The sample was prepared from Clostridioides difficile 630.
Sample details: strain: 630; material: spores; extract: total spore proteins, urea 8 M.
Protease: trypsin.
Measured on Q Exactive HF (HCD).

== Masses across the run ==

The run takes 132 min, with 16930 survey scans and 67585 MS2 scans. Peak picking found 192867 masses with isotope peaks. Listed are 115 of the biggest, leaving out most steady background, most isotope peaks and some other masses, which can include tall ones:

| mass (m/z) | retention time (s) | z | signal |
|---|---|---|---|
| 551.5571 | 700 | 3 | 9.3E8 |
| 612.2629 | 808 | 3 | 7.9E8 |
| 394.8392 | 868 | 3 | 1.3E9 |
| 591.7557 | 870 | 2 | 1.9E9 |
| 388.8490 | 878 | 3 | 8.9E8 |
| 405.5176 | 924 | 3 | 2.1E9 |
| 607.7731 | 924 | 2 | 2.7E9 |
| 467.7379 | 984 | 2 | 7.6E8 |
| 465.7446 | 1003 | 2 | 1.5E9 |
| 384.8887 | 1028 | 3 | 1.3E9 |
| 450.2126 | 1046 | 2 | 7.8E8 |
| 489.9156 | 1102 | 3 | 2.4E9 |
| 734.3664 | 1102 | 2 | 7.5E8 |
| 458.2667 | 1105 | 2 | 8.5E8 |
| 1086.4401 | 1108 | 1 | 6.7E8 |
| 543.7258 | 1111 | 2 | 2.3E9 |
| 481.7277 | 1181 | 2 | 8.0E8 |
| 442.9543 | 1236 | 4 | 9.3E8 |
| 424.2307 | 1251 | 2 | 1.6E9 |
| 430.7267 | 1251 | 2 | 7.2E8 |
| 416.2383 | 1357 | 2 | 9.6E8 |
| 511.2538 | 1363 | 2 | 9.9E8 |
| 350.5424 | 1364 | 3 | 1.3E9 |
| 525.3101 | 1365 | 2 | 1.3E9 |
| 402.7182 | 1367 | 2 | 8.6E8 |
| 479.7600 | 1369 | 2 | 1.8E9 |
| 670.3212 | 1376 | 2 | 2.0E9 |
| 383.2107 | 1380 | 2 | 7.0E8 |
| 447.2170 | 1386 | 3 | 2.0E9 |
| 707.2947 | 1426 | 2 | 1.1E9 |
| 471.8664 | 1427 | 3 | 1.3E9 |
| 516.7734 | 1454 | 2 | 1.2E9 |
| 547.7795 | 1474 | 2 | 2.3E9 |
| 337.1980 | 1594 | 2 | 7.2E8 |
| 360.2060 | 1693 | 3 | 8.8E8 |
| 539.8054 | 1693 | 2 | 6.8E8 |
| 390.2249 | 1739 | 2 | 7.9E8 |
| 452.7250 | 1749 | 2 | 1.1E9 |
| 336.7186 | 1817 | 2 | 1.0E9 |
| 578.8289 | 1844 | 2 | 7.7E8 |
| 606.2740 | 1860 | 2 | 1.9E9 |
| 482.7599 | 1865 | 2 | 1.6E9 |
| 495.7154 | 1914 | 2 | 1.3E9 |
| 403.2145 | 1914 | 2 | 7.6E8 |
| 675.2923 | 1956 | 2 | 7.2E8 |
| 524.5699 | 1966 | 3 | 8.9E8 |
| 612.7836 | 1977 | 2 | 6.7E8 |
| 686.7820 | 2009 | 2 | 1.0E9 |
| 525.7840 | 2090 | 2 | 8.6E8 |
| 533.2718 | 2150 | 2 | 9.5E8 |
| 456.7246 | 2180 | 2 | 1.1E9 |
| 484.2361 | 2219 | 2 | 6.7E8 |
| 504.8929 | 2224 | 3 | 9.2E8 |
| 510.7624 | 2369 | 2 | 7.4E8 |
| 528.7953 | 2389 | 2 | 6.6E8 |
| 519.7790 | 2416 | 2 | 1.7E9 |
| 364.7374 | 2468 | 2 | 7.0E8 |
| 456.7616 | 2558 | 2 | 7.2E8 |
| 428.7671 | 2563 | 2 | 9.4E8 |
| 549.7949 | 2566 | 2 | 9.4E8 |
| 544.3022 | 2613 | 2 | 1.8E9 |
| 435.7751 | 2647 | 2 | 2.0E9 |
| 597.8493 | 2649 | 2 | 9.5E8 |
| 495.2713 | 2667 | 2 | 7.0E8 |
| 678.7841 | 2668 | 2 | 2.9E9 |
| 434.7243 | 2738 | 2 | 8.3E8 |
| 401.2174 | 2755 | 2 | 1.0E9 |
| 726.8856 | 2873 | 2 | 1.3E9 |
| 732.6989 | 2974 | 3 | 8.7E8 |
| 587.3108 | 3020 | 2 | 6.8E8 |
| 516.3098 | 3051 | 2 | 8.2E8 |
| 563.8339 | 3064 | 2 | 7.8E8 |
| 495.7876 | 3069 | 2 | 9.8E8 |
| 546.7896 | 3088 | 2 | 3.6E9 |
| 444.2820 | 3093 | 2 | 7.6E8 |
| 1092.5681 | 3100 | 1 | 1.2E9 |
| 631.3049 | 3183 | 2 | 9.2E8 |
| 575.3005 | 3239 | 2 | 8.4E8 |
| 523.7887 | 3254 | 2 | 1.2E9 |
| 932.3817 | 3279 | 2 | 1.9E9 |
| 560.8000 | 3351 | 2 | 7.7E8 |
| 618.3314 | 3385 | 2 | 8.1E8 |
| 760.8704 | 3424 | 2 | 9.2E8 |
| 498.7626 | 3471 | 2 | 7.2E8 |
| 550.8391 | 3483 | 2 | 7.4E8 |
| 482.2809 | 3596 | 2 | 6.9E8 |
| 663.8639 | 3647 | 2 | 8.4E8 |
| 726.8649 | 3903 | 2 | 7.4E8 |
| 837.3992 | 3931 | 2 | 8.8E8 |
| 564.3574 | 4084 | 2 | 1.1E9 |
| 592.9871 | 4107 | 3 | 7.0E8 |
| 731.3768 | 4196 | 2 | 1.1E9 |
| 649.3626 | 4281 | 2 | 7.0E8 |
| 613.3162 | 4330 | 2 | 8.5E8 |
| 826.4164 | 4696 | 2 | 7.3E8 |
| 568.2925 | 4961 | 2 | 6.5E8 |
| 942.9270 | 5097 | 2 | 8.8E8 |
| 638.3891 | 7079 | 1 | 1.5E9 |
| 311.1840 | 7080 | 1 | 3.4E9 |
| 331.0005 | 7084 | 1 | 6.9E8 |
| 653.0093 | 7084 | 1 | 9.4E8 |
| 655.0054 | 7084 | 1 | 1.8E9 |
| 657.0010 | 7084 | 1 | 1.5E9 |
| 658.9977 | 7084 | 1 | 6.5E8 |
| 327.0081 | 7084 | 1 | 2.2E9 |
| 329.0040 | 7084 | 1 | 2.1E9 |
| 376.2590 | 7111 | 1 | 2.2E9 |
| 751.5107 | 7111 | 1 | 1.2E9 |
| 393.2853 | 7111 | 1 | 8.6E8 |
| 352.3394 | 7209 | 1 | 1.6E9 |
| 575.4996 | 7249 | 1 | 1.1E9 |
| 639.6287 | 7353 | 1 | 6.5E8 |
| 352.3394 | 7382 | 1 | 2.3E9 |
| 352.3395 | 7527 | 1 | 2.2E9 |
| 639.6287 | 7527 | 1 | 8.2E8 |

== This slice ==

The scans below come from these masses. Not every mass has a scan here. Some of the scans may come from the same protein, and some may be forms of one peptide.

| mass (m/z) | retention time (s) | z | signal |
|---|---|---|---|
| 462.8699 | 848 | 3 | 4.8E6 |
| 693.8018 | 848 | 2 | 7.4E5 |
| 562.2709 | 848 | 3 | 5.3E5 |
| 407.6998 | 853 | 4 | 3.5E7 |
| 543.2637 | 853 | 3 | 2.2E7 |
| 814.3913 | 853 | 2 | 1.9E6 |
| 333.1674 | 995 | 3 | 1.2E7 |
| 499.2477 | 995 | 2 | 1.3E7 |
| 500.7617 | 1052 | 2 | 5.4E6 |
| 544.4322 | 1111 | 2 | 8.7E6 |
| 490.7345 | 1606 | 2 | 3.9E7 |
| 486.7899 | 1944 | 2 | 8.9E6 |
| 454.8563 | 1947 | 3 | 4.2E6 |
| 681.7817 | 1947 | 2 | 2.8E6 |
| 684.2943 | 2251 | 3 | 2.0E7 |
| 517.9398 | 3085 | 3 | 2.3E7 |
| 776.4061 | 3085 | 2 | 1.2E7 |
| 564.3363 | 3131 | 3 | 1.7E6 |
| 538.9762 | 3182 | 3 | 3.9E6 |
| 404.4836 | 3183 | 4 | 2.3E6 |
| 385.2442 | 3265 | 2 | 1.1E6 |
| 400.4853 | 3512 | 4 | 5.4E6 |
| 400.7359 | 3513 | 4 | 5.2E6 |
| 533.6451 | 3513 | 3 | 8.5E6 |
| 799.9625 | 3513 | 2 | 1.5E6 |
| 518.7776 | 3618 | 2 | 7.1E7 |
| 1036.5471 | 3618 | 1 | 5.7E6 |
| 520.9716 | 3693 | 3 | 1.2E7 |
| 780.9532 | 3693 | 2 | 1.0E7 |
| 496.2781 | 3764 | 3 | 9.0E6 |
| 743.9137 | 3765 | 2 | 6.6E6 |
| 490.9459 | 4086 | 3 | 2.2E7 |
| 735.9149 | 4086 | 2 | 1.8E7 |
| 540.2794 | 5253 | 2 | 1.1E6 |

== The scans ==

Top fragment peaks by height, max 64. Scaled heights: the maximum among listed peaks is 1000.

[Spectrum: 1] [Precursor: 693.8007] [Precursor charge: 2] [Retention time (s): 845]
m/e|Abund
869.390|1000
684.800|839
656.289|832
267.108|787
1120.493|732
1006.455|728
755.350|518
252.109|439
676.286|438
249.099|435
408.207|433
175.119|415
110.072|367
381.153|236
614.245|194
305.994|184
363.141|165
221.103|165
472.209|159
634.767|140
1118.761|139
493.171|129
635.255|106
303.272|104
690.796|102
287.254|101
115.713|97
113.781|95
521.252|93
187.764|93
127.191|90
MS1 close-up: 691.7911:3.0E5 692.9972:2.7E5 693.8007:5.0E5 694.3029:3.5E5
Labelled peaks:
175.119  y1
656.289  y5
755.350  y6
869.390  y7
1006.455  y8
1120.493  y9
267.108  b2
381.153  b3
249.099  b2-H2O
363.141  b3-H2O
614.245  b5-H2O
684.800  precursor-H2O 2+
252.109  int HN
110.072  immonium H
Sequence: EHNHNVGTC(+57.02)YR
How sure: confident, 99%
Source protein: Valine--tRNA ligase (valS, Q180A1)

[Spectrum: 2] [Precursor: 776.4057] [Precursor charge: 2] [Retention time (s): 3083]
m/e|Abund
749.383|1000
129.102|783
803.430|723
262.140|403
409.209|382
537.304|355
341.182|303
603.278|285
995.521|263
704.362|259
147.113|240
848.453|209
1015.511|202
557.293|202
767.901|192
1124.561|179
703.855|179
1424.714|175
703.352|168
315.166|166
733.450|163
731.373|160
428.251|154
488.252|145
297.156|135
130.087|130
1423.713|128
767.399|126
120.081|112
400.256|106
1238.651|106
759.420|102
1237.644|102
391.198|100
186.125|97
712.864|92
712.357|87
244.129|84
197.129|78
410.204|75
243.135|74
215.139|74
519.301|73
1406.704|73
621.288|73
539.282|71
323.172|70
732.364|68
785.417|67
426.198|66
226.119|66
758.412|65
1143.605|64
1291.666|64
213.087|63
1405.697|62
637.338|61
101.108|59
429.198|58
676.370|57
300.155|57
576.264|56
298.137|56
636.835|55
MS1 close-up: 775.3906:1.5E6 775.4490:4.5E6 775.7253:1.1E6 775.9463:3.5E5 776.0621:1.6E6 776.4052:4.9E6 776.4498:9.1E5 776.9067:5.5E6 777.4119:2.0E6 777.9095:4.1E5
Labelled peaks:
147.113  y1
262.140  y2
409.209  y3
537.304  y4
749.383  y6
848.453  y7
995.521  y8
1124.561  y9
1237.644  y10
1423.713  y12
712.357  y12 2+
186.125  b2
315.166  b3
428.251  b4
557.293  b5
704.362  b6
803.430  b7
1015.511  b9
1143.605  b10
1405.697  b12
703.352  b12 2+
129.102  y1-H2O
130.087  y1-NH3
244.129  y2-H2O
391.198  y3-H2O
731.373  y6-H2O
732.364  y6-NH3
297.156  b3-H2O
298.137  b3-NH3
539.282  b5-H2O
785.417  b7-H2O
636.835  b11-H2O 2+
101.108  a1
400.256  a4
676.370  a6
767.399  precursor-H2O 2+
767.901  precursor-NH3 2+
197.129  int VP
213.087  int PD
215.139  int EL-CO
243.135  int EL
300.155  int GEL
341.182  int PDK
429.198  int GELE
488.252  int PDKF
603.278  int PDKFD
120.081  immonium F
637.338  b11-H2O 2+ iso1
703.855  b12 2+ iso1
712.864  y12 2+ iso1
1238.651  y10 iso1
1406.704  b12 iso1
1424.714  y12 iso1
Sequence: KGELEFVPDKFDK
How sure: confident, 99%
Source protein: Valine--tRNA ligase (valS, Q180A1)

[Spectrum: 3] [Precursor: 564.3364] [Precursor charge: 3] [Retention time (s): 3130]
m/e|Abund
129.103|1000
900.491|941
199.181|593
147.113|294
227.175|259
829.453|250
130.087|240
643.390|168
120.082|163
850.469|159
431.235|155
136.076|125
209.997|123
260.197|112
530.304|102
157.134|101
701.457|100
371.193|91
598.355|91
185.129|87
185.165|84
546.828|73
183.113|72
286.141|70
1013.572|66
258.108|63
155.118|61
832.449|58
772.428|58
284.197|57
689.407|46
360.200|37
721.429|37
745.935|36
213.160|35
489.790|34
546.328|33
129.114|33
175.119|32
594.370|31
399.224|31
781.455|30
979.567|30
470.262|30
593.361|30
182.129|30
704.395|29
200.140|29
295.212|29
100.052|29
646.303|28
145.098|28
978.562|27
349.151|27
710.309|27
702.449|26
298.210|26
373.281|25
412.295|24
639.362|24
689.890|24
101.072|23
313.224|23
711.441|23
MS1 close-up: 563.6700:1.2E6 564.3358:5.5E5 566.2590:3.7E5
Labelled peaks:
147.113  y1
260.197  y2
373.281  y3
593.361  y5
721.429  y6
850.469  y7
978.562  y8
489.790  y8 2+
546.328  y9 2+
639.362  y11 2+
200.140  b2
313.224  b3
412.295  b4
598.355  b6
711.441  b7
129.103  y1-H2O
130.087  y1-NH3
704.395  y6-NH3
832.449  y7-H2O
182.129  b2-H2O
183.113  b2-NH3
295.212  b3-H2O
284.197  int AIV
286.141  int VAD
349.151  int QGY
399.224  int IVAD
101.072  immonium Q
136.076  immonium Y
546.828  y9 2+ iso1
594.370  y5 iso1
979.567  y8 iso1
Sequence: KAIVADLKEQGYLIK isolated at M+2
How sure: confident, 99%
Source protein: Valine--tRNA ligase (valS, Q180A1)

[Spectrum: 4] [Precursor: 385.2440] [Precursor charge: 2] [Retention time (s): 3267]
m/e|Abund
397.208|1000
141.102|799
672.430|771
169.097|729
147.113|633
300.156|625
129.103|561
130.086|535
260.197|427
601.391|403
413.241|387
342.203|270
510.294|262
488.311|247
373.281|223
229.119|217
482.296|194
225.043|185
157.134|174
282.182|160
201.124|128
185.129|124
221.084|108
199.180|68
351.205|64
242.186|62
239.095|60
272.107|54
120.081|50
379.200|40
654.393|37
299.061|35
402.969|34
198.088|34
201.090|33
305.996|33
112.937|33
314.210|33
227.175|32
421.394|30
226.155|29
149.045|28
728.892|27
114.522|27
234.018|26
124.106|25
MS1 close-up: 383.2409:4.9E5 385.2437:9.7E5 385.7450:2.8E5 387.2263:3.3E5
Labelled peaks:
147.113  y1
260.197  y2
373.281  y3
488.311  y4
601.391  y5
672.430  y6
169.097  b2
282.182  b3
397.208  b4
510.294  b5
129.103  y1-H2O
130.086  y1-NH3
242.186  y2-H2O
379.200  b4-H2O
141.102  a2
482.296  a5
157.134  int AI-CO
185.129  int AI
199.180  int IL-CO
201.124  int ID-CO
227.175  int IL
229.119  int ID
300.156  int AID
342.203  int IDI
413.241  int AIDI
Sequence: PAIDILK
How sure: confident, 99%
Source protein: Valine--tRNA ligase (valS, Q180A1)

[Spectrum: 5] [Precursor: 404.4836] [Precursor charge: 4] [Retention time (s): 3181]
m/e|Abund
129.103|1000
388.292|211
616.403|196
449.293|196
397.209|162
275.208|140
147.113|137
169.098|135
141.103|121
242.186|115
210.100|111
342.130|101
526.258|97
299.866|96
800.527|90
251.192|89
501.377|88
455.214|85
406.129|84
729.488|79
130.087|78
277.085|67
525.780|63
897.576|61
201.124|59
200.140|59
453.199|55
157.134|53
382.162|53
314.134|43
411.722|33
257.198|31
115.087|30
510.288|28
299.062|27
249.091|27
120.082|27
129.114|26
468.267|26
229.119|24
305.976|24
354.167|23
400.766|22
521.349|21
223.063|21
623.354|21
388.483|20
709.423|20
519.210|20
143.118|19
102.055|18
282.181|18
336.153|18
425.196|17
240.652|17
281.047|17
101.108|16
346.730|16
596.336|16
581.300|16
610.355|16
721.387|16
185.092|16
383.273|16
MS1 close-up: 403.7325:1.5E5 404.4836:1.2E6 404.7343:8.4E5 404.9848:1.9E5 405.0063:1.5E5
Labelled peaks:
147.113  y1
275.208  y2
388.292  y3
501.377  y4
251.192  y4 2+
616.403  y5
729.488  y6
800.527  y7
400.766  y7 2+
897.576  y8
449.293  y8 2+
299.866  y8 3+
277.085  b2
406.129  b3
519.210  b4
129.103  y1-H2O
130.087  y1-NH3
257.198  y2-H2O
342.130  b3-CH4SO
455.214  b4-CH4SO
249.091  a2
388.483  precursor-CH4SO 4+
282.181  int PAI
397.209  int PAID
101.108  immonium K
102.055  immonium E
Sequence: M(+15.99)EELAKPAIDILKK
How sure: confident, 99%
Source protein: Valine--tRNA ligase (valS, Q180A1)

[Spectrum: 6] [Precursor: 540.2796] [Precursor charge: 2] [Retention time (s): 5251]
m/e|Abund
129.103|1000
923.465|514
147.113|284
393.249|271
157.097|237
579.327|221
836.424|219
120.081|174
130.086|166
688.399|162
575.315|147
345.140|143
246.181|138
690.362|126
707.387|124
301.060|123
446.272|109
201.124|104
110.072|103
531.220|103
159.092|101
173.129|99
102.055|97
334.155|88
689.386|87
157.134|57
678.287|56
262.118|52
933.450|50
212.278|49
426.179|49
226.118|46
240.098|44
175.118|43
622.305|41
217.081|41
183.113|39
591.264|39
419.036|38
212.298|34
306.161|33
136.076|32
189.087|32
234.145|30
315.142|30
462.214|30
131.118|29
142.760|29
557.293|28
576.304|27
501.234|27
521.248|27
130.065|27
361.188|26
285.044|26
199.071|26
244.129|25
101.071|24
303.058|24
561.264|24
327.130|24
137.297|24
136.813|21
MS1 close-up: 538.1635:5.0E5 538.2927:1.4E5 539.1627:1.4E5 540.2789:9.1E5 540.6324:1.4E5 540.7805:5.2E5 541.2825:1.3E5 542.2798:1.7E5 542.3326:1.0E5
Labelled peaks:
147.113  y1
246.181  y2
393.249  y3
579.327  y4
707.387  y5
836.424  y6
923.465  y7
157.097  b1
244.129  b2
501.234  b4
933.450  b7
130.086  y1-NH3
690.362  y5-NH3
226.118  b2-H2O
129.103  a1
189.087  int SE-CO
199.071  int SE-H2O
217.081  int SE
306.161  int WF-CO
327.130  int SEQ-H2O
334.155  int WF
345.140  int SEQ
462.214  int QWF
531.220  int SEQW
101.071  immonium Q
102.055  immonium E
120.081  immonium F
159.092  immonium W
Sequence: (+43.01)-LSEQWFVK
How sure: probable, 90%
Source protein: Valine--tRNA ligase (valS, Q180A1)

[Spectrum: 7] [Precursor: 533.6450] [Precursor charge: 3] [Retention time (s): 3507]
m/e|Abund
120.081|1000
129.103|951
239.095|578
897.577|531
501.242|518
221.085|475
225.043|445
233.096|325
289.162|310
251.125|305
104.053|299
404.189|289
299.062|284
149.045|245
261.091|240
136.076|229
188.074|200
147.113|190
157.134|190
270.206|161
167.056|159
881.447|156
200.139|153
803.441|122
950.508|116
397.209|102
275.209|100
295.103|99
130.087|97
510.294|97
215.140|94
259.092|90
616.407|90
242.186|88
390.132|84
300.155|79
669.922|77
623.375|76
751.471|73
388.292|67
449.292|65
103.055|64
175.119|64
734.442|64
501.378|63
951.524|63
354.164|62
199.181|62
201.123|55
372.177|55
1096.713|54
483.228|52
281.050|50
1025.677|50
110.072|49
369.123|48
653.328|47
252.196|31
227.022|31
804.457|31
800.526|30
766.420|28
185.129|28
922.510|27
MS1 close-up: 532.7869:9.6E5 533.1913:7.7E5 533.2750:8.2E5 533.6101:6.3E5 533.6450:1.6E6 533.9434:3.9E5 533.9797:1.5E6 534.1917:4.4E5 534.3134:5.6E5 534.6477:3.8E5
Relative to scan 5, this peptide measures about 15.99 Da lighter. Recurring here: that scan's y1, y2, y3, y4, y5, y7, y8 and y8 2+. Moved by the same mass: scan 5's b2 to 261.091, b3 to 390.132.
Labelled peaks:
147.113  y1
275.209  y2
388.292  y3
501.378  y4
616.407  y5
800.526  y7
897.577  y8
449.292  y8 2+
1025.677  y9
1096.713  y10
669.922  y12 2+
734.442  y13 2+
261.091  b2
390.132  b3
129.103  y1-H2O
130.087  y1-NH3
233.096  a2
300.155  int AID
354.164  int EEL-H2O
372.177  int EEL
397.209  int PAID
510.294  int PAIDI
623.375  int PAIDIL
104.053  immonium M
Sequence: MEELAKPAIDILKK
How sure: confident, 99%
Source protein: Valine--tRNA ligase (valS, Q180A1)

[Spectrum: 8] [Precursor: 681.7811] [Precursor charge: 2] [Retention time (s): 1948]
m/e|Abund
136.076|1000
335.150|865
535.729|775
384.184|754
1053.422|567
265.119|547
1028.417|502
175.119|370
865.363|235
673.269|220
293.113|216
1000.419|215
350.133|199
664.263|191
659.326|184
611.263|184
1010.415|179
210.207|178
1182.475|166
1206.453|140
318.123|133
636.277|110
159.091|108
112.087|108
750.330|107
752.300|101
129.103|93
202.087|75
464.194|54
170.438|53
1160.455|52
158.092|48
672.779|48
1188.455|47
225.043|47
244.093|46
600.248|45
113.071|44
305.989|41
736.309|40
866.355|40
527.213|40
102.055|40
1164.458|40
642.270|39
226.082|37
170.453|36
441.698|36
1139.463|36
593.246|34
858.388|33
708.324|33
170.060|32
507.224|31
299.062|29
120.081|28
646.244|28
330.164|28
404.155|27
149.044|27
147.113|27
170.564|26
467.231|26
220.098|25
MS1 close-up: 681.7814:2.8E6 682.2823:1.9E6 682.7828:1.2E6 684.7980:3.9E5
Labelled peaks:
175.119  y1
335.150  y2
464.194  y3
611.263  y4
384.184  y5 2+
441.698  y6 2+
507.224  y7 2+
535.729  y8 2+
600.248  y9 2+
293.113  b2
350.133  b3
752.300  b6
1028.417  b8
1188.455  b9
158.092  y1-NH3
318.123  y2-NH3
593.246  y4-H2O
750.330  y5-NH3
865.363  y6-NH3
1053.422  y8-NH3
527.213  y8-NH3 2+
1182.475  y9-NH3
1010.415  b8-H2O
265.119  a2
1000.419  a8
1160.455  a9
672.779  precursor-H2O 2+
673.269  precursor-NH3 2+
102.055  immonium E
112.087  immonium R-NH3
120.081  immonium F
136.076  immonium Y
Sequence: YEGMDRFEC(+57.02)R
How sure: confident, 99%
Source protein: Valine--tRNA ligase (valS, Q180A1)

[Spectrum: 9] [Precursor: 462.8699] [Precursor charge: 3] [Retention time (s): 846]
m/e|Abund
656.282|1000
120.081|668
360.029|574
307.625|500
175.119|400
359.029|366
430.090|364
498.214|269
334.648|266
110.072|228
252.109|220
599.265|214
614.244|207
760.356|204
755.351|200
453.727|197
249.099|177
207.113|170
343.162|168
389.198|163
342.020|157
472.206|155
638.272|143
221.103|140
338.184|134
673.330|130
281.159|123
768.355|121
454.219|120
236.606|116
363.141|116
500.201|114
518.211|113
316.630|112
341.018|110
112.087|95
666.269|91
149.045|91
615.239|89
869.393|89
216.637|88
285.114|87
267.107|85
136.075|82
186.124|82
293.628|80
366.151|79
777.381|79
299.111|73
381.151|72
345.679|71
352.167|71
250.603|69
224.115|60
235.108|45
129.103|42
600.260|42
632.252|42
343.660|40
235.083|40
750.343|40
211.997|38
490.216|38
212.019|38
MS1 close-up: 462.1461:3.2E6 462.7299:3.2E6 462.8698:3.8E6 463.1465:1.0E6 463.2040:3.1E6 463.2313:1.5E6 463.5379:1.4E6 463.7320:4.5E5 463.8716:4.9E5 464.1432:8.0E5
Same neutral mass as scan 1, in a different charge state and at about the same time. Shared peaks include that scan's b2, b3, y1, y5, y6 and y7.
Labelled peaks:
175.119  y1
338.184  y2
498.214  y3
599.265  y4
656.282  y5
755.351  y6
869.393  y7
267.107  b2
381.151  b3
518.211  b4
632.252  b5
316.630  b5 2+
638.272  y5-H2O
249.099  b2-H2O
363.141  b3-H2O
500.201  b4-H2O
250.603  b4-H2O 2+
614.244  b5-H2O
307.625  b5-H2O 2+
490.216  a4
224.115  int HN-CO
252.109  int HN
366.151  int NHN
110.072  immonium H
112.087  immonium R-NH3
136.075  immonium Y
Sequence: EHNHNVGTC(+57.02)YR
How sure: confident, 99%
Source protein: Valine--tRNA ligase (valS, Q180A1)

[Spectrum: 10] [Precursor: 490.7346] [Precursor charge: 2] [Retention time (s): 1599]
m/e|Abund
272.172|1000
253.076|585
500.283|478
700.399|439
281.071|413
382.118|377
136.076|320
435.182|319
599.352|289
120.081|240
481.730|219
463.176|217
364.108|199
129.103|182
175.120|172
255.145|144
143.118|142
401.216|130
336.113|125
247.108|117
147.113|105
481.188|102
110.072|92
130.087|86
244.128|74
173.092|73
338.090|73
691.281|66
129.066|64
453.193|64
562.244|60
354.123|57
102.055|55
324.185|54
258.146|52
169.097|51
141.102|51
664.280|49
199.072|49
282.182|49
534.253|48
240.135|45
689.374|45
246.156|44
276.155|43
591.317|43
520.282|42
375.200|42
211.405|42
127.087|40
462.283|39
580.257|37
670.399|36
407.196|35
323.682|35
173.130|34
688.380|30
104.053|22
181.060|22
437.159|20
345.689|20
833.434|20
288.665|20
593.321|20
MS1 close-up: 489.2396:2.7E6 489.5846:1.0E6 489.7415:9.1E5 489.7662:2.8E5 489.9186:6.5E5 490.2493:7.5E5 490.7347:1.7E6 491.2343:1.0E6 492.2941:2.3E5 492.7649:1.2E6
Labelled peaks:
175.120  y1
272.172  y2
401.216  y3
500.283  y4
599.352  y5
700.399  y6
281.071  b2
382.118  b3
481.188  b4
580.257  b5
255.145  y2-NH3
364.108  b3-H2O
463.176  b4-H2O
562.244  b5-H2O
691.281  b6-H2O
253.076  a2
354.123  a3
453.193  a4
481.730  precursor-H2O 2+
102.055  immonium E
110.072  immonium H
Sequence: C(+39.99)HTVVEPR
How sure: likely, 75%
Source protein: Valine--tRNA ligase (valS, Q180A1), if the peptide is right

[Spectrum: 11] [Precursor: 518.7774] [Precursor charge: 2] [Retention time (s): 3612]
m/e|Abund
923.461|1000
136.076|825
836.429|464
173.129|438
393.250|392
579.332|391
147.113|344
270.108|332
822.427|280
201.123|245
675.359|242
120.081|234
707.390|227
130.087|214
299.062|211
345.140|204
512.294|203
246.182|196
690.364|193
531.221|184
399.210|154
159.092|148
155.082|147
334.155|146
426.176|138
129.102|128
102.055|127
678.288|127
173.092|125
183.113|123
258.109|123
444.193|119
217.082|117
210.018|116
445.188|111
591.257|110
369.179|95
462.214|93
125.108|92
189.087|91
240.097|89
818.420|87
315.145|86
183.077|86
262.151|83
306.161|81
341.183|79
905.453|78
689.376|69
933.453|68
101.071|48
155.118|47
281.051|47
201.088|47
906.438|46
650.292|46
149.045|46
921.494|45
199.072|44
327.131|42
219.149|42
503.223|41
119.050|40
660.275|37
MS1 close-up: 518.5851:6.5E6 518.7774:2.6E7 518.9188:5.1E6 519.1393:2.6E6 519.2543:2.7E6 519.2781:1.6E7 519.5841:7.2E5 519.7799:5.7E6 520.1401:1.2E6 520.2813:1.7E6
Compared with scan 6, this peptide measures about 43.00 Da lighter. Recurring here: that scan's y1, y2, y3, y4, y5, y6 and y7. Moved by the same mass: scan 6's b2 to 201.123.
Labelled peaks:
147.113  y1
246.182  y2
393.250  y3
579.332  y4
707.390  y5
836.429  y6
923.461  y7
201.123  b2
129.102  y1-H2O
130.087  y1-NH3
690.364  y5-NH3
818.420  y6-H2O
905.453  y7-H2O
906.438  y7-NH3
183.113  b2-H2O
173.129  a2
189.087  int SE-CO
199.072  int SE-H2O
217.082  int SE
240.097  int EQ-H2O
258.109  int EQ
306.161  int WF-CO
315.145  int QW
327.131  int SEQ-H2O
334.155  int WF
345.140  int SEQ
462.214  int QWF
531.221  int SEQW
591.257  int EQWF
101.071  immonium Q
102.055  immonium E
120.081  immonium F
159.092  immonium W
Sequence: LSEQWFVK
How sure: confident, 99%
Source protein: Valine--tRNA ligase (valS, Q180A1)

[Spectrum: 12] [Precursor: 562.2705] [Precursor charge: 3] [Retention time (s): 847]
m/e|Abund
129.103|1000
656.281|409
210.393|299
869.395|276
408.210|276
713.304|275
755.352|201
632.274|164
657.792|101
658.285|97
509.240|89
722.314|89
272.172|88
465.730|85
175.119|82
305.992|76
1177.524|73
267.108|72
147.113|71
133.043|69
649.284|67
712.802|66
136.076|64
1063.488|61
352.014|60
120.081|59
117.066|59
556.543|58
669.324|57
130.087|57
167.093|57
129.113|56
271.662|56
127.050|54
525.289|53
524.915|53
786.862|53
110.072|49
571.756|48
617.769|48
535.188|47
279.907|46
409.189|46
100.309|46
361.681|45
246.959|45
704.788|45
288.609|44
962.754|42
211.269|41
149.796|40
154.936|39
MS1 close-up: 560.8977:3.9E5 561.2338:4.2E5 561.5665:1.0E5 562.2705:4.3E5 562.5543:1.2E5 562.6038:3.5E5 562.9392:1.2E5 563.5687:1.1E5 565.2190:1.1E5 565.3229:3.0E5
Against scan 9, the neutral mass is about 298.20 Da heavier. Shared peaks include that scan's y1, y5, y6 and y7. Moved by the same mass, divided by the ion's charge: that scan's b5 2+ to 465.730 (b7 2+ here).
Labelled peaks:
175.119  y1
656.281  y5
755.352  y6
869.395  y7
1063.488  y8
1177.524  y9
657.792  y10 2+
722.314  y11 2+
465.730  b7 2+
649.284  y10-NH3 2+
713.304  y11-H2O 2+
110.072  immonium H
129.113  immonium R
133.043  immonium C(cam)
136.076  immonium Y
Sequence: IKEHNH(+57.02)NVGTC(+57.02)YR
How sure: likely, 80%
Lower-ranked matches: IKEH(+57.02)NHNVGTC(+57.02)YR (unlikely, 5%)
Source protein: Valine--tRNA ligase (valS, Q180A1)

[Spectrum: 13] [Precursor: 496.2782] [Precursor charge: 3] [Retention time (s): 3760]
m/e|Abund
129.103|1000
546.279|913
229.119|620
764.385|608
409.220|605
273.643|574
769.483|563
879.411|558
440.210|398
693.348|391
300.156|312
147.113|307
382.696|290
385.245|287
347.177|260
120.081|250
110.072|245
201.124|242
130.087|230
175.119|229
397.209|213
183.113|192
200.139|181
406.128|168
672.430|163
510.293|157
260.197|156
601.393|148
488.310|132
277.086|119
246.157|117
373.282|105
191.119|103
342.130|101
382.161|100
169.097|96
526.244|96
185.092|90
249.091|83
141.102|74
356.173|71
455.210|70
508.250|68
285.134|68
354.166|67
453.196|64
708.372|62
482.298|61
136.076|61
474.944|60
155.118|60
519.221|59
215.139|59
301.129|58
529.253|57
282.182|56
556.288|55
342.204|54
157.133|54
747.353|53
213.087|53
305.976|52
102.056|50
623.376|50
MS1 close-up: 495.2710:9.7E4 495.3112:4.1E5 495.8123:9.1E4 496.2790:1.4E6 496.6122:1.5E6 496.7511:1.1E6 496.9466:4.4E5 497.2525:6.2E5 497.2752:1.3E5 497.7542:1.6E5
Compared with scan 5, the neutral mass is about 128.09 Da lighter. The peaks in common include scan 5's b2, b3 and y1. Shifted by that mass: that scan's y3 to 260.197 (y2 here), y4 to 373.282 (y3 here), y5 to 488.310 (y4 here), y6 to 601.393 (y5 here), y7 to 672.430 (y6 here).
Labelled peaks:
147.113  y1
260.197  y2
373.282  y3
488.310  y4
601.393  y5
672.430  y6
769.483  y7
385.245  y7 2+
277.086  b2
406.128  b3
129.103  y1-H2O
130.087  y1-NH3
213.087  b2-CH4SO
342.130  b3-CH4SO
249.091  a2
474.944  precursor-CH4SO 3+
102.056  immonium E
Sequence: M(+15.99)EELAKPAIDILK
How sure: confident, 99%
Source protein: Valine--tRNA ligase (valS, Q180A1)

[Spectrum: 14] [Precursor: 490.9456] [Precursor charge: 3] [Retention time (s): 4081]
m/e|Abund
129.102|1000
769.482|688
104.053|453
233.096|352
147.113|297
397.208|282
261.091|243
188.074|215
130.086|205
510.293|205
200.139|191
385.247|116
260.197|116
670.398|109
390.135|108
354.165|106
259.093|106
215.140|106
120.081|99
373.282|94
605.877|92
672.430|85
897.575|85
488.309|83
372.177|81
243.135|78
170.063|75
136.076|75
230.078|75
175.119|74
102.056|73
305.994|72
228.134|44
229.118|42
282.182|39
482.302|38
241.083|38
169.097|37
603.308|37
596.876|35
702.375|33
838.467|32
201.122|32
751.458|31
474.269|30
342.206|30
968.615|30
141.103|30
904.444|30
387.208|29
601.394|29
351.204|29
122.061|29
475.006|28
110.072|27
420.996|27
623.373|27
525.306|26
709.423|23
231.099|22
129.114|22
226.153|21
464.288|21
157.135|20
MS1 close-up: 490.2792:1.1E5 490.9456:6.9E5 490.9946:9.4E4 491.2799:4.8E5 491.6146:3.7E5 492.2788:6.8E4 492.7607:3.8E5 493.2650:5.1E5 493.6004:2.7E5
Against scan 13, the neutral mass is about 16.00 Da lighter. Shared peaks include that scan's y1, y2, y3, y4, y5, y6, y7 and y7 2+. Moved by the same mass: scan 13's b2 to 261.091, b3 to 390.135.
Labelled peaks:
147.113  y1
260.197  y2
373.282  y3
488.309  y4
601.394  y5
672.430  y6
769.482  y7
385.247  y7 2+
897.575  y8
968.615  y9
605.877  y11 2+
670.398  y12 2+
261.091  b2
390.135  b3
129.102  y1-H2O
130.086  y1-NH3
596.876  y11-H2O 2+
233.096  a2
141.103  int PA-CO
169.097  int PA
200.139  int AK
201.122  int ID-CO
215.140  int EL-CO
226.153  int KP
229.118  int ID
231.099  int EE-CO
241.083  int EE-H2O
243.135  int EL
259.093  int EE
282.182  int PAI
354.165  int EEL-H2O
372.177  int EEL
397.208  int PAID
510.293  int PAIDI
623.373  int PAIDIL
102.056  immonium E
104.053  immonium M
Sequence: MEELAKPAIDILK
How sure: confident, 99%
Source protein: Valine--tRNA ligase (valS, Q180A1)

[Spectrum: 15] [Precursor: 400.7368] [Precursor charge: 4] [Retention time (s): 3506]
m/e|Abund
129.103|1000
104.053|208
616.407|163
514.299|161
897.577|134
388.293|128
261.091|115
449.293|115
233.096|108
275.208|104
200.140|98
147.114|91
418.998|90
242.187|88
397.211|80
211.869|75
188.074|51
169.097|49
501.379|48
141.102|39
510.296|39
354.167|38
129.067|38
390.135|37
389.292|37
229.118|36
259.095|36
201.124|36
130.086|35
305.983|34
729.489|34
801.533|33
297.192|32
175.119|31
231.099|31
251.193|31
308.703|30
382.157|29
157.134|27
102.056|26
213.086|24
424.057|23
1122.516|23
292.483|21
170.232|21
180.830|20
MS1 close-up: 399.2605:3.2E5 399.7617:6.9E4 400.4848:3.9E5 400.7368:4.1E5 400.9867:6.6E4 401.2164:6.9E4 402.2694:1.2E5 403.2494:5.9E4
Labelled peaks:
147.114  y1
275.208  y2
388.293  y3
501.379  y4
251.193  y4 2+
616.407  y5
308.703  y5 2+
729.489  y6
897.577  y8
449.293  y8 2+
261.091  b2
390.135  b3
129.103  y1-H2O
130.086  y1-NH3
233.096  a2
297.192  int AKP
397.211  int PAID
510.296  int PAIDI
102.056  immonium E
104.053  immonium M
Sequence: MEELAKPAIDILKK isolated at M+1
How sure: confident, 99%
Source protein: Valine--tRNA ligase (valS, Q180A1)

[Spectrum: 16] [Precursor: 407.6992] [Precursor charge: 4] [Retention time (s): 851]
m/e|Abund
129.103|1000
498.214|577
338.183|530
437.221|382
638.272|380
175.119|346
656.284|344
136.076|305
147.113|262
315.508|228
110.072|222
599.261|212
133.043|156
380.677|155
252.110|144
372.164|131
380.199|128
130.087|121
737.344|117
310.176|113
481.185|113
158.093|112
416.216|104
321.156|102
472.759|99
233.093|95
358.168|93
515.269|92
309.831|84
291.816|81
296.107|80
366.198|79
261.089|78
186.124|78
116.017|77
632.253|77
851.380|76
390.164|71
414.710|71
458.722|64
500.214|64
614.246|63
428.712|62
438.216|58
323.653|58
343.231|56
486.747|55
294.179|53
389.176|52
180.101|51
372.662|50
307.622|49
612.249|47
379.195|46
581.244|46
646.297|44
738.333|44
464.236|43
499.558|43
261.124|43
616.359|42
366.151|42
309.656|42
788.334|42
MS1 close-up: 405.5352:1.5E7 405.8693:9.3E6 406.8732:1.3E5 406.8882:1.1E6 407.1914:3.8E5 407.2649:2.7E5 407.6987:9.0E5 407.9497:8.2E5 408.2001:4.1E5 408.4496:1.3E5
Compared with scan 9, this peptide measures about 241.18 Da heavier. Shared peaks include that scan's y1, y2, y3, y4 and y5. Shifted by that mass, divided by the ion's charge: that scan's b5 2+ to 437.221 (b7 2+ here).
Labelled peaks:
175.119  y1
338.183  y2
498.214  y3
599.261  y4
656.284  y5
380.199  b6 2+
437.221  b7 2+
291.816  b7 3+
515.269  b9 2+
158.093  y1-NH3
321.156  y2-NH3
481.185  y3-NH3
638.272  y5-H2O
737.344  y6-H2O
851.380  y7-H2O
428.712  b7-NH3 2+
343.231  a3
252.110  int HN
366.151  int NHN
110.072  immonium H
133.043  immonium C(cam)
136.076  immonium Y
Sequence: IKEHNHNVGTC(+57.02)YR
How sure: confident, 98%
Source protein: Valine--tRNA ligase (valS, Q180A1)

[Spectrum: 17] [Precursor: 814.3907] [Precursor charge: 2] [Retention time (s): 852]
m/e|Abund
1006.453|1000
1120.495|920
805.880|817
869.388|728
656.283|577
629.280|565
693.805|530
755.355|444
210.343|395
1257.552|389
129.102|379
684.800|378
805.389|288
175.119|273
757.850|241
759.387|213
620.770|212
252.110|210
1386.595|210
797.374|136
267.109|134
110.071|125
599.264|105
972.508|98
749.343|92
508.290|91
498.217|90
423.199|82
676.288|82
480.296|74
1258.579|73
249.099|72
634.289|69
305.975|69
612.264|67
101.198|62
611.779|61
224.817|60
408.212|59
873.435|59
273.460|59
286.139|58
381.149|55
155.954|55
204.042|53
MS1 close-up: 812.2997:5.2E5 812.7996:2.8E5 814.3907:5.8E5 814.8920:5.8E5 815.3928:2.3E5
Same neutral mass as scan 16, at another charge and at about the same time. Recurring here: scan 16's y1, y3, y4 and y5.
Labelled peaks:
175.119  y1
498.217  y3
599.264  y4
656.283  y5
755.355  y6
869.388  y7
1006.453  y8
1120.495  y9
1257.552  y10
629.280  y10 2+
1386.595  y11
693.805  y11 2+
757.850  y12 2+
508.290  b4
759.387  b6
873.435  b7
972.508  b8
620.770  y10-NH3 2+
684.800  y11-H2O 2+
749.343  y12-NH3 2+
480.296  a4
805.389  precursor-H2O 2+
805.880  precursor-NH3 2+
249.099  int EH-H2O
252.110  int HN
267.109  int EH
110.071  immonium H
Sequence: IKEHNHNVGTC(+57.02)YR
How sure: confident, 99%
Source protein: Valine--tRNA ligase (valS, Q180A1)

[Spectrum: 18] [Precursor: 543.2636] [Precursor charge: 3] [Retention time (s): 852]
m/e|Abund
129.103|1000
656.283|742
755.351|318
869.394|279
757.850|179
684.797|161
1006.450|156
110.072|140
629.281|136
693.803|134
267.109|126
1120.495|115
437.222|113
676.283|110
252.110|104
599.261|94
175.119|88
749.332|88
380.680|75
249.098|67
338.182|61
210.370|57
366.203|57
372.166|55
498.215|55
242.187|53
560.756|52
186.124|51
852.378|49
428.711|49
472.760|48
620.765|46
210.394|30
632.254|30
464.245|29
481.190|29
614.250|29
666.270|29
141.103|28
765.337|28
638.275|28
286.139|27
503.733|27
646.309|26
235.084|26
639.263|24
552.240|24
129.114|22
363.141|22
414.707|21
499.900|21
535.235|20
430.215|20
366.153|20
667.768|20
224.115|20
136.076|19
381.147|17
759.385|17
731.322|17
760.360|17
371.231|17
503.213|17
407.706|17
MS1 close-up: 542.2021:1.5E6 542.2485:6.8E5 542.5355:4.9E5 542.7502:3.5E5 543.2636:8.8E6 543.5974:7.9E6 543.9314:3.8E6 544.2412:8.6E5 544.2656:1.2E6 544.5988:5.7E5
Same neutral mass as scan 16, in a different charge state and at about the same time. Recurring here: that scan's b7 2+, y1, y2, y3, y4 and y5.
Labelled peaks:
175.119  y1
338.182  y2
498.215  y3
599.261  y4
656.283  y5
755.351  y6
869.394  y7
1006.450  y8
503.733  y8 2+
1120.495  y9
560.756  y9 2+
629.281  y10 2+
693.803  y11 2+
757.850  y12 2+
242.187  b2
371.231  b3
759.385  b6
437.222  b7 2+
481.190  y3-NH3
638.275  y5-H2O
552.240  y9-NH3 2+
620.765  y10-NH3 2+
684.797  y11-H2O 2+
749.332  y12-NH3 2+
428.711  b7-NH3 2+
224.115  int HN-CO
249.098  int EH-H2O
252.110  int HN
267.109  int EH
366.153  int NHN
503.213  int HNHN
110.072  immonium H
129.114  immonium R
136.076  immonium Y
Sequence: IKEHNHNVGTC(+57.02)YR
How sure: confident, 99%
Source protein: Valine--tRNA ligase (valS, Q180A1)

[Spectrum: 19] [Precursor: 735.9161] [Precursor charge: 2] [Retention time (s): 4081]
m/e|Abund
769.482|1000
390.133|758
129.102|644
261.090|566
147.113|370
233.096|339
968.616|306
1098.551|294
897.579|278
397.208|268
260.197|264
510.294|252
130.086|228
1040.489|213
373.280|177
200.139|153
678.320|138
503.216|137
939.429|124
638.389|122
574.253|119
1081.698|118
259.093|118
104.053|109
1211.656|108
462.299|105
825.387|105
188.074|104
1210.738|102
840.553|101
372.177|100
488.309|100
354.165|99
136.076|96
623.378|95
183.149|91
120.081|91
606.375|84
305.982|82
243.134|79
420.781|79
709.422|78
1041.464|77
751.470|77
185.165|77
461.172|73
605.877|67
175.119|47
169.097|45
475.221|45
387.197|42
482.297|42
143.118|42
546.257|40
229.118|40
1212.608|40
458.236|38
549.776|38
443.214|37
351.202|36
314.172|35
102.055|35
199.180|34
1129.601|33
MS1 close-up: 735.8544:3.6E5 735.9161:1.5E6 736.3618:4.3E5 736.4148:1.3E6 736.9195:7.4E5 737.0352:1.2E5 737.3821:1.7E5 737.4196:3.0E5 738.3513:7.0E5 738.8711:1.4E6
Same neutral mass as scan 14, at another charge and at about the same time. Shared peaks include scan 14's y1, y2, y3, y4, y7, y8, y9 and y11 2+.
Labelled peaks:
147.113  y1
260.197  y2
373.280  y3
488.309  y4
769.482  y7
897.579  y8
968.616  y9
1081.698  y10
1210.738  y11
605.877  y11 2+
261.090  b2
390.133  b3
503.216  b4
574.253  b5
1098.551  b10
549.776  b10 2+
129.102  y1-H2O
130.086  y1-NH3
751.470  y7-H2O
233.096  a2
475.221  a4
546.257  a5
169.097  int PA
200.139  int AK
229.118  int ID
243.134  int EL
259.093  int EE
314.172  int ELA
354.165  int EEL-H2O
372.177  int EEL
397.208  int PAID
443.214  int EELA
510.294  int PAIDI
623.378  int PAIDIL
102.055  immonium E
104.053  immonium M
606.375  y11 2+ iso1
Sequence: MEELAKPAIDILK
How sure: confident, 99%
Source protein: Valine--tRNA ligase (valS, Q180A1)

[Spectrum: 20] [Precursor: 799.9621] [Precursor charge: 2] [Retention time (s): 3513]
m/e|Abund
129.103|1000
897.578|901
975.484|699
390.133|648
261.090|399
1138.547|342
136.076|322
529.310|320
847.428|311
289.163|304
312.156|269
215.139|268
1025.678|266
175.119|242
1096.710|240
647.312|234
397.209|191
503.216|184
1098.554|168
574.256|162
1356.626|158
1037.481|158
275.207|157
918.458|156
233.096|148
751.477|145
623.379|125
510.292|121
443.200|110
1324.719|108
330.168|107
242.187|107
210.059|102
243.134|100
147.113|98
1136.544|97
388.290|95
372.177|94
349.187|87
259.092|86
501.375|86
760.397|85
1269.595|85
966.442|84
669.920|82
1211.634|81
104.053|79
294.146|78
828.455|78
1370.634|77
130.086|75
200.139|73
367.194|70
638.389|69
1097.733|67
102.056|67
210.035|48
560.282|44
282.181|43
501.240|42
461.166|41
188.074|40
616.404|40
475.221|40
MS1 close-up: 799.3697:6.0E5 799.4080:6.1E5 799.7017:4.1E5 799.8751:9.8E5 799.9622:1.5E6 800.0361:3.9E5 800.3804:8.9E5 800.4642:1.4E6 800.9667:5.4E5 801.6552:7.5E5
The same neutral mass as scan 7, at another charge and at about the same time. The peaks in common include scan 7's y2, y3, y4, y5, y8, y9, y10 and y12 2+.
Labelled peaks:
147.113  y1
275.207  y2
388.290  y3
501.375  y4
616.404  y5
897.578  y8
1025.678  y9
1096.710  y10
669.920  y12 2+
261.090  b2
390.133  b3
503.216  b4
574.256  b5
1098.554  b10
1211.634  b11
1324.719  b12
129.103  y1-H2O
130.086  y1-NH3
233.096  a2
475.221  a4
282.181  int PAI
372.177  int EEL
397.209  int PAID
510.292  int PAIDI
623.379  int PAIDIL
102.056  immonium E
104.053  immonium M
Sequence: MEELAKPAIDILKK
How sure: confident, 99%
Source protein: Valine--tRNA ligase (valS, Q180A1)

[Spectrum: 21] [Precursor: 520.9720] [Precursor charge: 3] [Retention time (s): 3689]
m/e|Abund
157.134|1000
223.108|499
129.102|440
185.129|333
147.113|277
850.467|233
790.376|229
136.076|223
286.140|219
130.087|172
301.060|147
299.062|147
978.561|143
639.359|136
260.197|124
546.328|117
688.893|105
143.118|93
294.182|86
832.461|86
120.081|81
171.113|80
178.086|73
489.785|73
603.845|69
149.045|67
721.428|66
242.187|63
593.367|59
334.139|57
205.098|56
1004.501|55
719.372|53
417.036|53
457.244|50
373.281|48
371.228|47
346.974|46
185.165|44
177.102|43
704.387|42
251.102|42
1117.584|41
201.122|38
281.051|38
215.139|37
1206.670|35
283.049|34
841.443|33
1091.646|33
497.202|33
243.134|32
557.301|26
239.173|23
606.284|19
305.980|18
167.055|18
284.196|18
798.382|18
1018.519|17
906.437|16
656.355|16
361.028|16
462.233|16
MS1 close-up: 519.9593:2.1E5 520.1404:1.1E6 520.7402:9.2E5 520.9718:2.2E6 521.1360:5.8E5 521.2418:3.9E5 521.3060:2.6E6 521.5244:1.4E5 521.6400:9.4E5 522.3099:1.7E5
Labelled peaks:
147.113  y1
260.197  y2
373.281  y3
593.367  y5
721.428  y6
850.467  y7
978.561  y8
489.785  y8 2+
1091.646  y9
546.328  y9 2+
1206.670  y10
603.845  y10 2+
639.359  y11 2+
688.893  y12 2+
185.129  b2
284.196  b3
129.102  y1-H2O
130.087  y1-NH3
242.187  y2-H2O
832.461  y7-H2O
157.134  a2
143.118  int VA-CO
171.113  int VA
286.140  int VAD
371.228  int LKE
462.233  int QGYL
136.076  immonium Y
Sequence: AIVADLKEQGYLIK
How sure: confident, 99%
Source protein: Valine--tRNA ligase (valS, Q180A1)

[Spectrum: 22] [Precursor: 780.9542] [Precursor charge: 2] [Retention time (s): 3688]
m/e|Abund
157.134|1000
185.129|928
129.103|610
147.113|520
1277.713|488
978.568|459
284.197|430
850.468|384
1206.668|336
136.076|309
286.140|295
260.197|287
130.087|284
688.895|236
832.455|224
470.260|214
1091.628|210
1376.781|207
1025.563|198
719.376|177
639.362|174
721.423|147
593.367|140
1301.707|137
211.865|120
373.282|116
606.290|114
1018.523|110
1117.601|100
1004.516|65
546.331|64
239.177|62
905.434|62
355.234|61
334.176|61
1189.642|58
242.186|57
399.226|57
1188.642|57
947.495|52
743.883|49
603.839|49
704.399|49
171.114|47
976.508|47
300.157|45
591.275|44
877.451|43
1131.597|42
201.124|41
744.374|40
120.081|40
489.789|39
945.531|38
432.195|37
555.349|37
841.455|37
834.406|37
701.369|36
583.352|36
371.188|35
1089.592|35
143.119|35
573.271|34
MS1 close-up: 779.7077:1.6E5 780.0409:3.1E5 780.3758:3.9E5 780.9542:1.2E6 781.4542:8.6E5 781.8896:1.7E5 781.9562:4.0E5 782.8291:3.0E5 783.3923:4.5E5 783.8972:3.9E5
The same neutral mass as scan 21, at another charge and at about the same time. Recurring here: that scan's y7, y8, y8 2+, y9 2+, y10, y10 2+, y11 2+ and y12 2+.
Labelled peaks:
147.113  y1
260.197  y2
373.282  y3
593.367  y5
721.423  y6
850.468  y7
978.568  y8
489.789  y8 2+
546.331  y9 2+
1206.668  y10
603.839  y10 2+
1277.713  y11
639.362  y11 2+
1376.781  y12
688.895  y12 2+
185.129  b2
284.197  b3
355.234  b4
470.260  b5
583.352  b6
1025.563  b10
1188.642  b11
1301.707  b12
129.103  y1-H2O
130.087  y1-NH3
242.186  y2-H2O
704.399  y6-NH3
832.455  y7-H2O
1189.642  y10-NH3
157.134  a2
555.349  a6
143.119  int VA-CO
171.114  int VA
286.140  int VAD
300.157  int ADL
334.176  int GYL
399.226  int IVAD
136.076  immonium Y
Sequence: AIVADLKEQGYLIK
How sure: confident, 99%
Source protein: Valine--tRNA ligase (valS, Q180A1)

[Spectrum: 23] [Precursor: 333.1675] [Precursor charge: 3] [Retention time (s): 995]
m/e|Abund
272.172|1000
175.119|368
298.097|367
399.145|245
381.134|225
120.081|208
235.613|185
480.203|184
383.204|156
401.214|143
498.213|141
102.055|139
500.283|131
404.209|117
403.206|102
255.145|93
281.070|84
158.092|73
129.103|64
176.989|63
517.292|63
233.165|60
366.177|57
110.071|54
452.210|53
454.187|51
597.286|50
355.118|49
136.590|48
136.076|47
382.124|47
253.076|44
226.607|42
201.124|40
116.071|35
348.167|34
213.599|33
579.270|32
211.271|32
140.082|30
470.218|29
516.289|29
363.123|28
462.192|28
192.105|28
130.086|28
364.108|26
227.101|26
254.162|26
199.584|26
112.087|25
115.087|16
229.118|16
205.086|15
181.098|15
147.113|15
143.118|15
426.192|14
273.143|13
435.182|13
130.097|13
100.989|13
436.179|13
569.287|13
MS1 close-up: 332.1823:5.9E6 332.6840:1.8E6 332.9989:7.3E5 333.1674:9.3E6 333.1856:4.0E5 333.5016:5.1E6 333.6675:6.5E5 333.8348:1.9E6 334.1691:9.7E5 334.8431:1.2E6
Labelled peaks:
175.119  y1
272.172  y2
136.590  y2 2+
401.214  y3
500.283  y4
298.097  b2
399.145  b3
498.213  b4
597.286  b5
158.092  y1-NH3
254.162  y2-H2O
255.145  y2-NH3
383.204  y3-H2O
192.105  y3-H2O 2+
381.134  b3-H2O
480.203  b4-H2O
579.270  b5-H2O
470.218  a4
569.287  a5
201.124  int TV
227.101  int EP
229.118  int VE
102.055  immonium E
110.071  immonium H
112.087  immonium R-NH3
Sequence: C(+57.02)HTVVEPR
How sure: confident, 99%
Source protein: Valine--tRNA ligase (valS, Q180A1)

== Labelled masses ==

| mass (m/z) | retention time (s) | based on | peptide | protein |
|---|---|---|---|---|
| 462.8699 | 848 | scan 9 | EHNHNVGTC(+57.02)YR | valS |
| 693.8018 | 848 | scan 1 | EHNHNVGTC(+57.02)YR | valS |
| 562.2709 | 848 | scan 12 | IKEHNH(+57.02)NVGTC(+57.02)YR (site uncertain) | valS |
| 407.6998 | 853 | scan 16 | IKEHNHNVGTC(+57.02)YR | valS |
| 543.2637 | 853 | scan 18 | IKEHNHNVGTC(+57.02)YR | valS |
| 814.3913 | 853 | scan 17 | IKEHNHNVGTC(+57.02)YR | valS |
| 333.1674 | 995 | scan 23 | C(+57.02)HTVVEPR | valS |
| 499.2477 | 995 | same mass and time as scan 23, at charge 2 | C(+57.02)HTVVEPR | valS |
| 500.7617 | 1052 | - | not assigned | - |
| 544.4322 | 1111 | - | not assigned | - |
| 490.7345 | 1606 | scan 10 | C(+39.99)HTVVEPR (uncertain) | valS, if the peptide is right |
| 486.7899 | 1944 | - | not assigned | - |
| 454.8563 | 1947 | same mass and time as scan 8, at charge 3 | YEGMDRFEC(+57.02)R | valS |
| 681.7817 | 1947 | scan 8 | YEGMDRFEC(+57.02)R | valS |
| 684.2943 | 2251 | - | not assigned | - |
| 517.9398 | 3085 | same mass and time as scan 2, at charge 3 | KGELEFVPDKFDK | valS |
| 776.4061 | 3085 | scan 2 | KGELEFVPDKFDK | valS |
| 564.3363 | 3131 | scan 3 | KAIVADLKEQGYLIK isolated at M+2 | valS |
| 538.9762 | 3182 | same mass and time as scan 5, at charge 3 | M(+15.99)EELAKPAIDILKK | valS |
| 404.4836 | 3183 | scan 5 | M(+15.99)EELAKPAIDILKK | valS |
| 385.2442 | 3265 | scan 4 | PAIDILK | valS |
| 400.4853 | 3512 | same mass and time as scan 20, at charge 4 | MEELAKPAIDILKK | valS |
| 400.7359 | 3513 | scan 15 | MEELAKPAIDILKK isolated at M+1 | valS |
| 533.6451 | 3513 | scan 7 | MEELAKPAIDILKK | valS |
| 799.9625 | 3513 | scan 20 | MEELAKPAIDILKK | valS |
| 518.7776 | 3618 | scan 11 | LSEQWFVK | valS |
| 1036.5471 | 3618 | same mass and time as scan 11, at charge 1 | LSEQWFVK | valS |
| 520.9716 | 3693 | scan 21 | AIVADLKEQGYLIK | valS |
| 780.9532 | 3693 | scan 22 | AIVADLKEQGYLIK | valS |
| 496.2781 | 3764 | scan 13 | M(+15.99)EELAKPAIDILK | valS |
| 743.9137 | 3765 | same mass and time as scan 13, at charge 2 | M(+15.99)EELAKPAIDILK | valS |
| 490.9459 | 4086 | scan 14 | MEELAKPAIDILK | valS |
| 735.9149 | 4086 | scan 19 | MEELAKPAIDILK | valS |
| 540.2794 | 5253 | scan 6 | (+43.01)-LSEQWFVK | valS |

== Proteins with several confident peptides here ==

- Scans 1, 2, 3, 4, 5, 6, 7, 8, 9, 11, 12, 13, 14, 15, 16, 17, 18, 19, 20, 21, 22 and 23: 11 peptides of Valine--tRNA ligase (valS, Q180A1). These scans cover residues 313-392 of its 888 residues. Scan 10 may belong here too.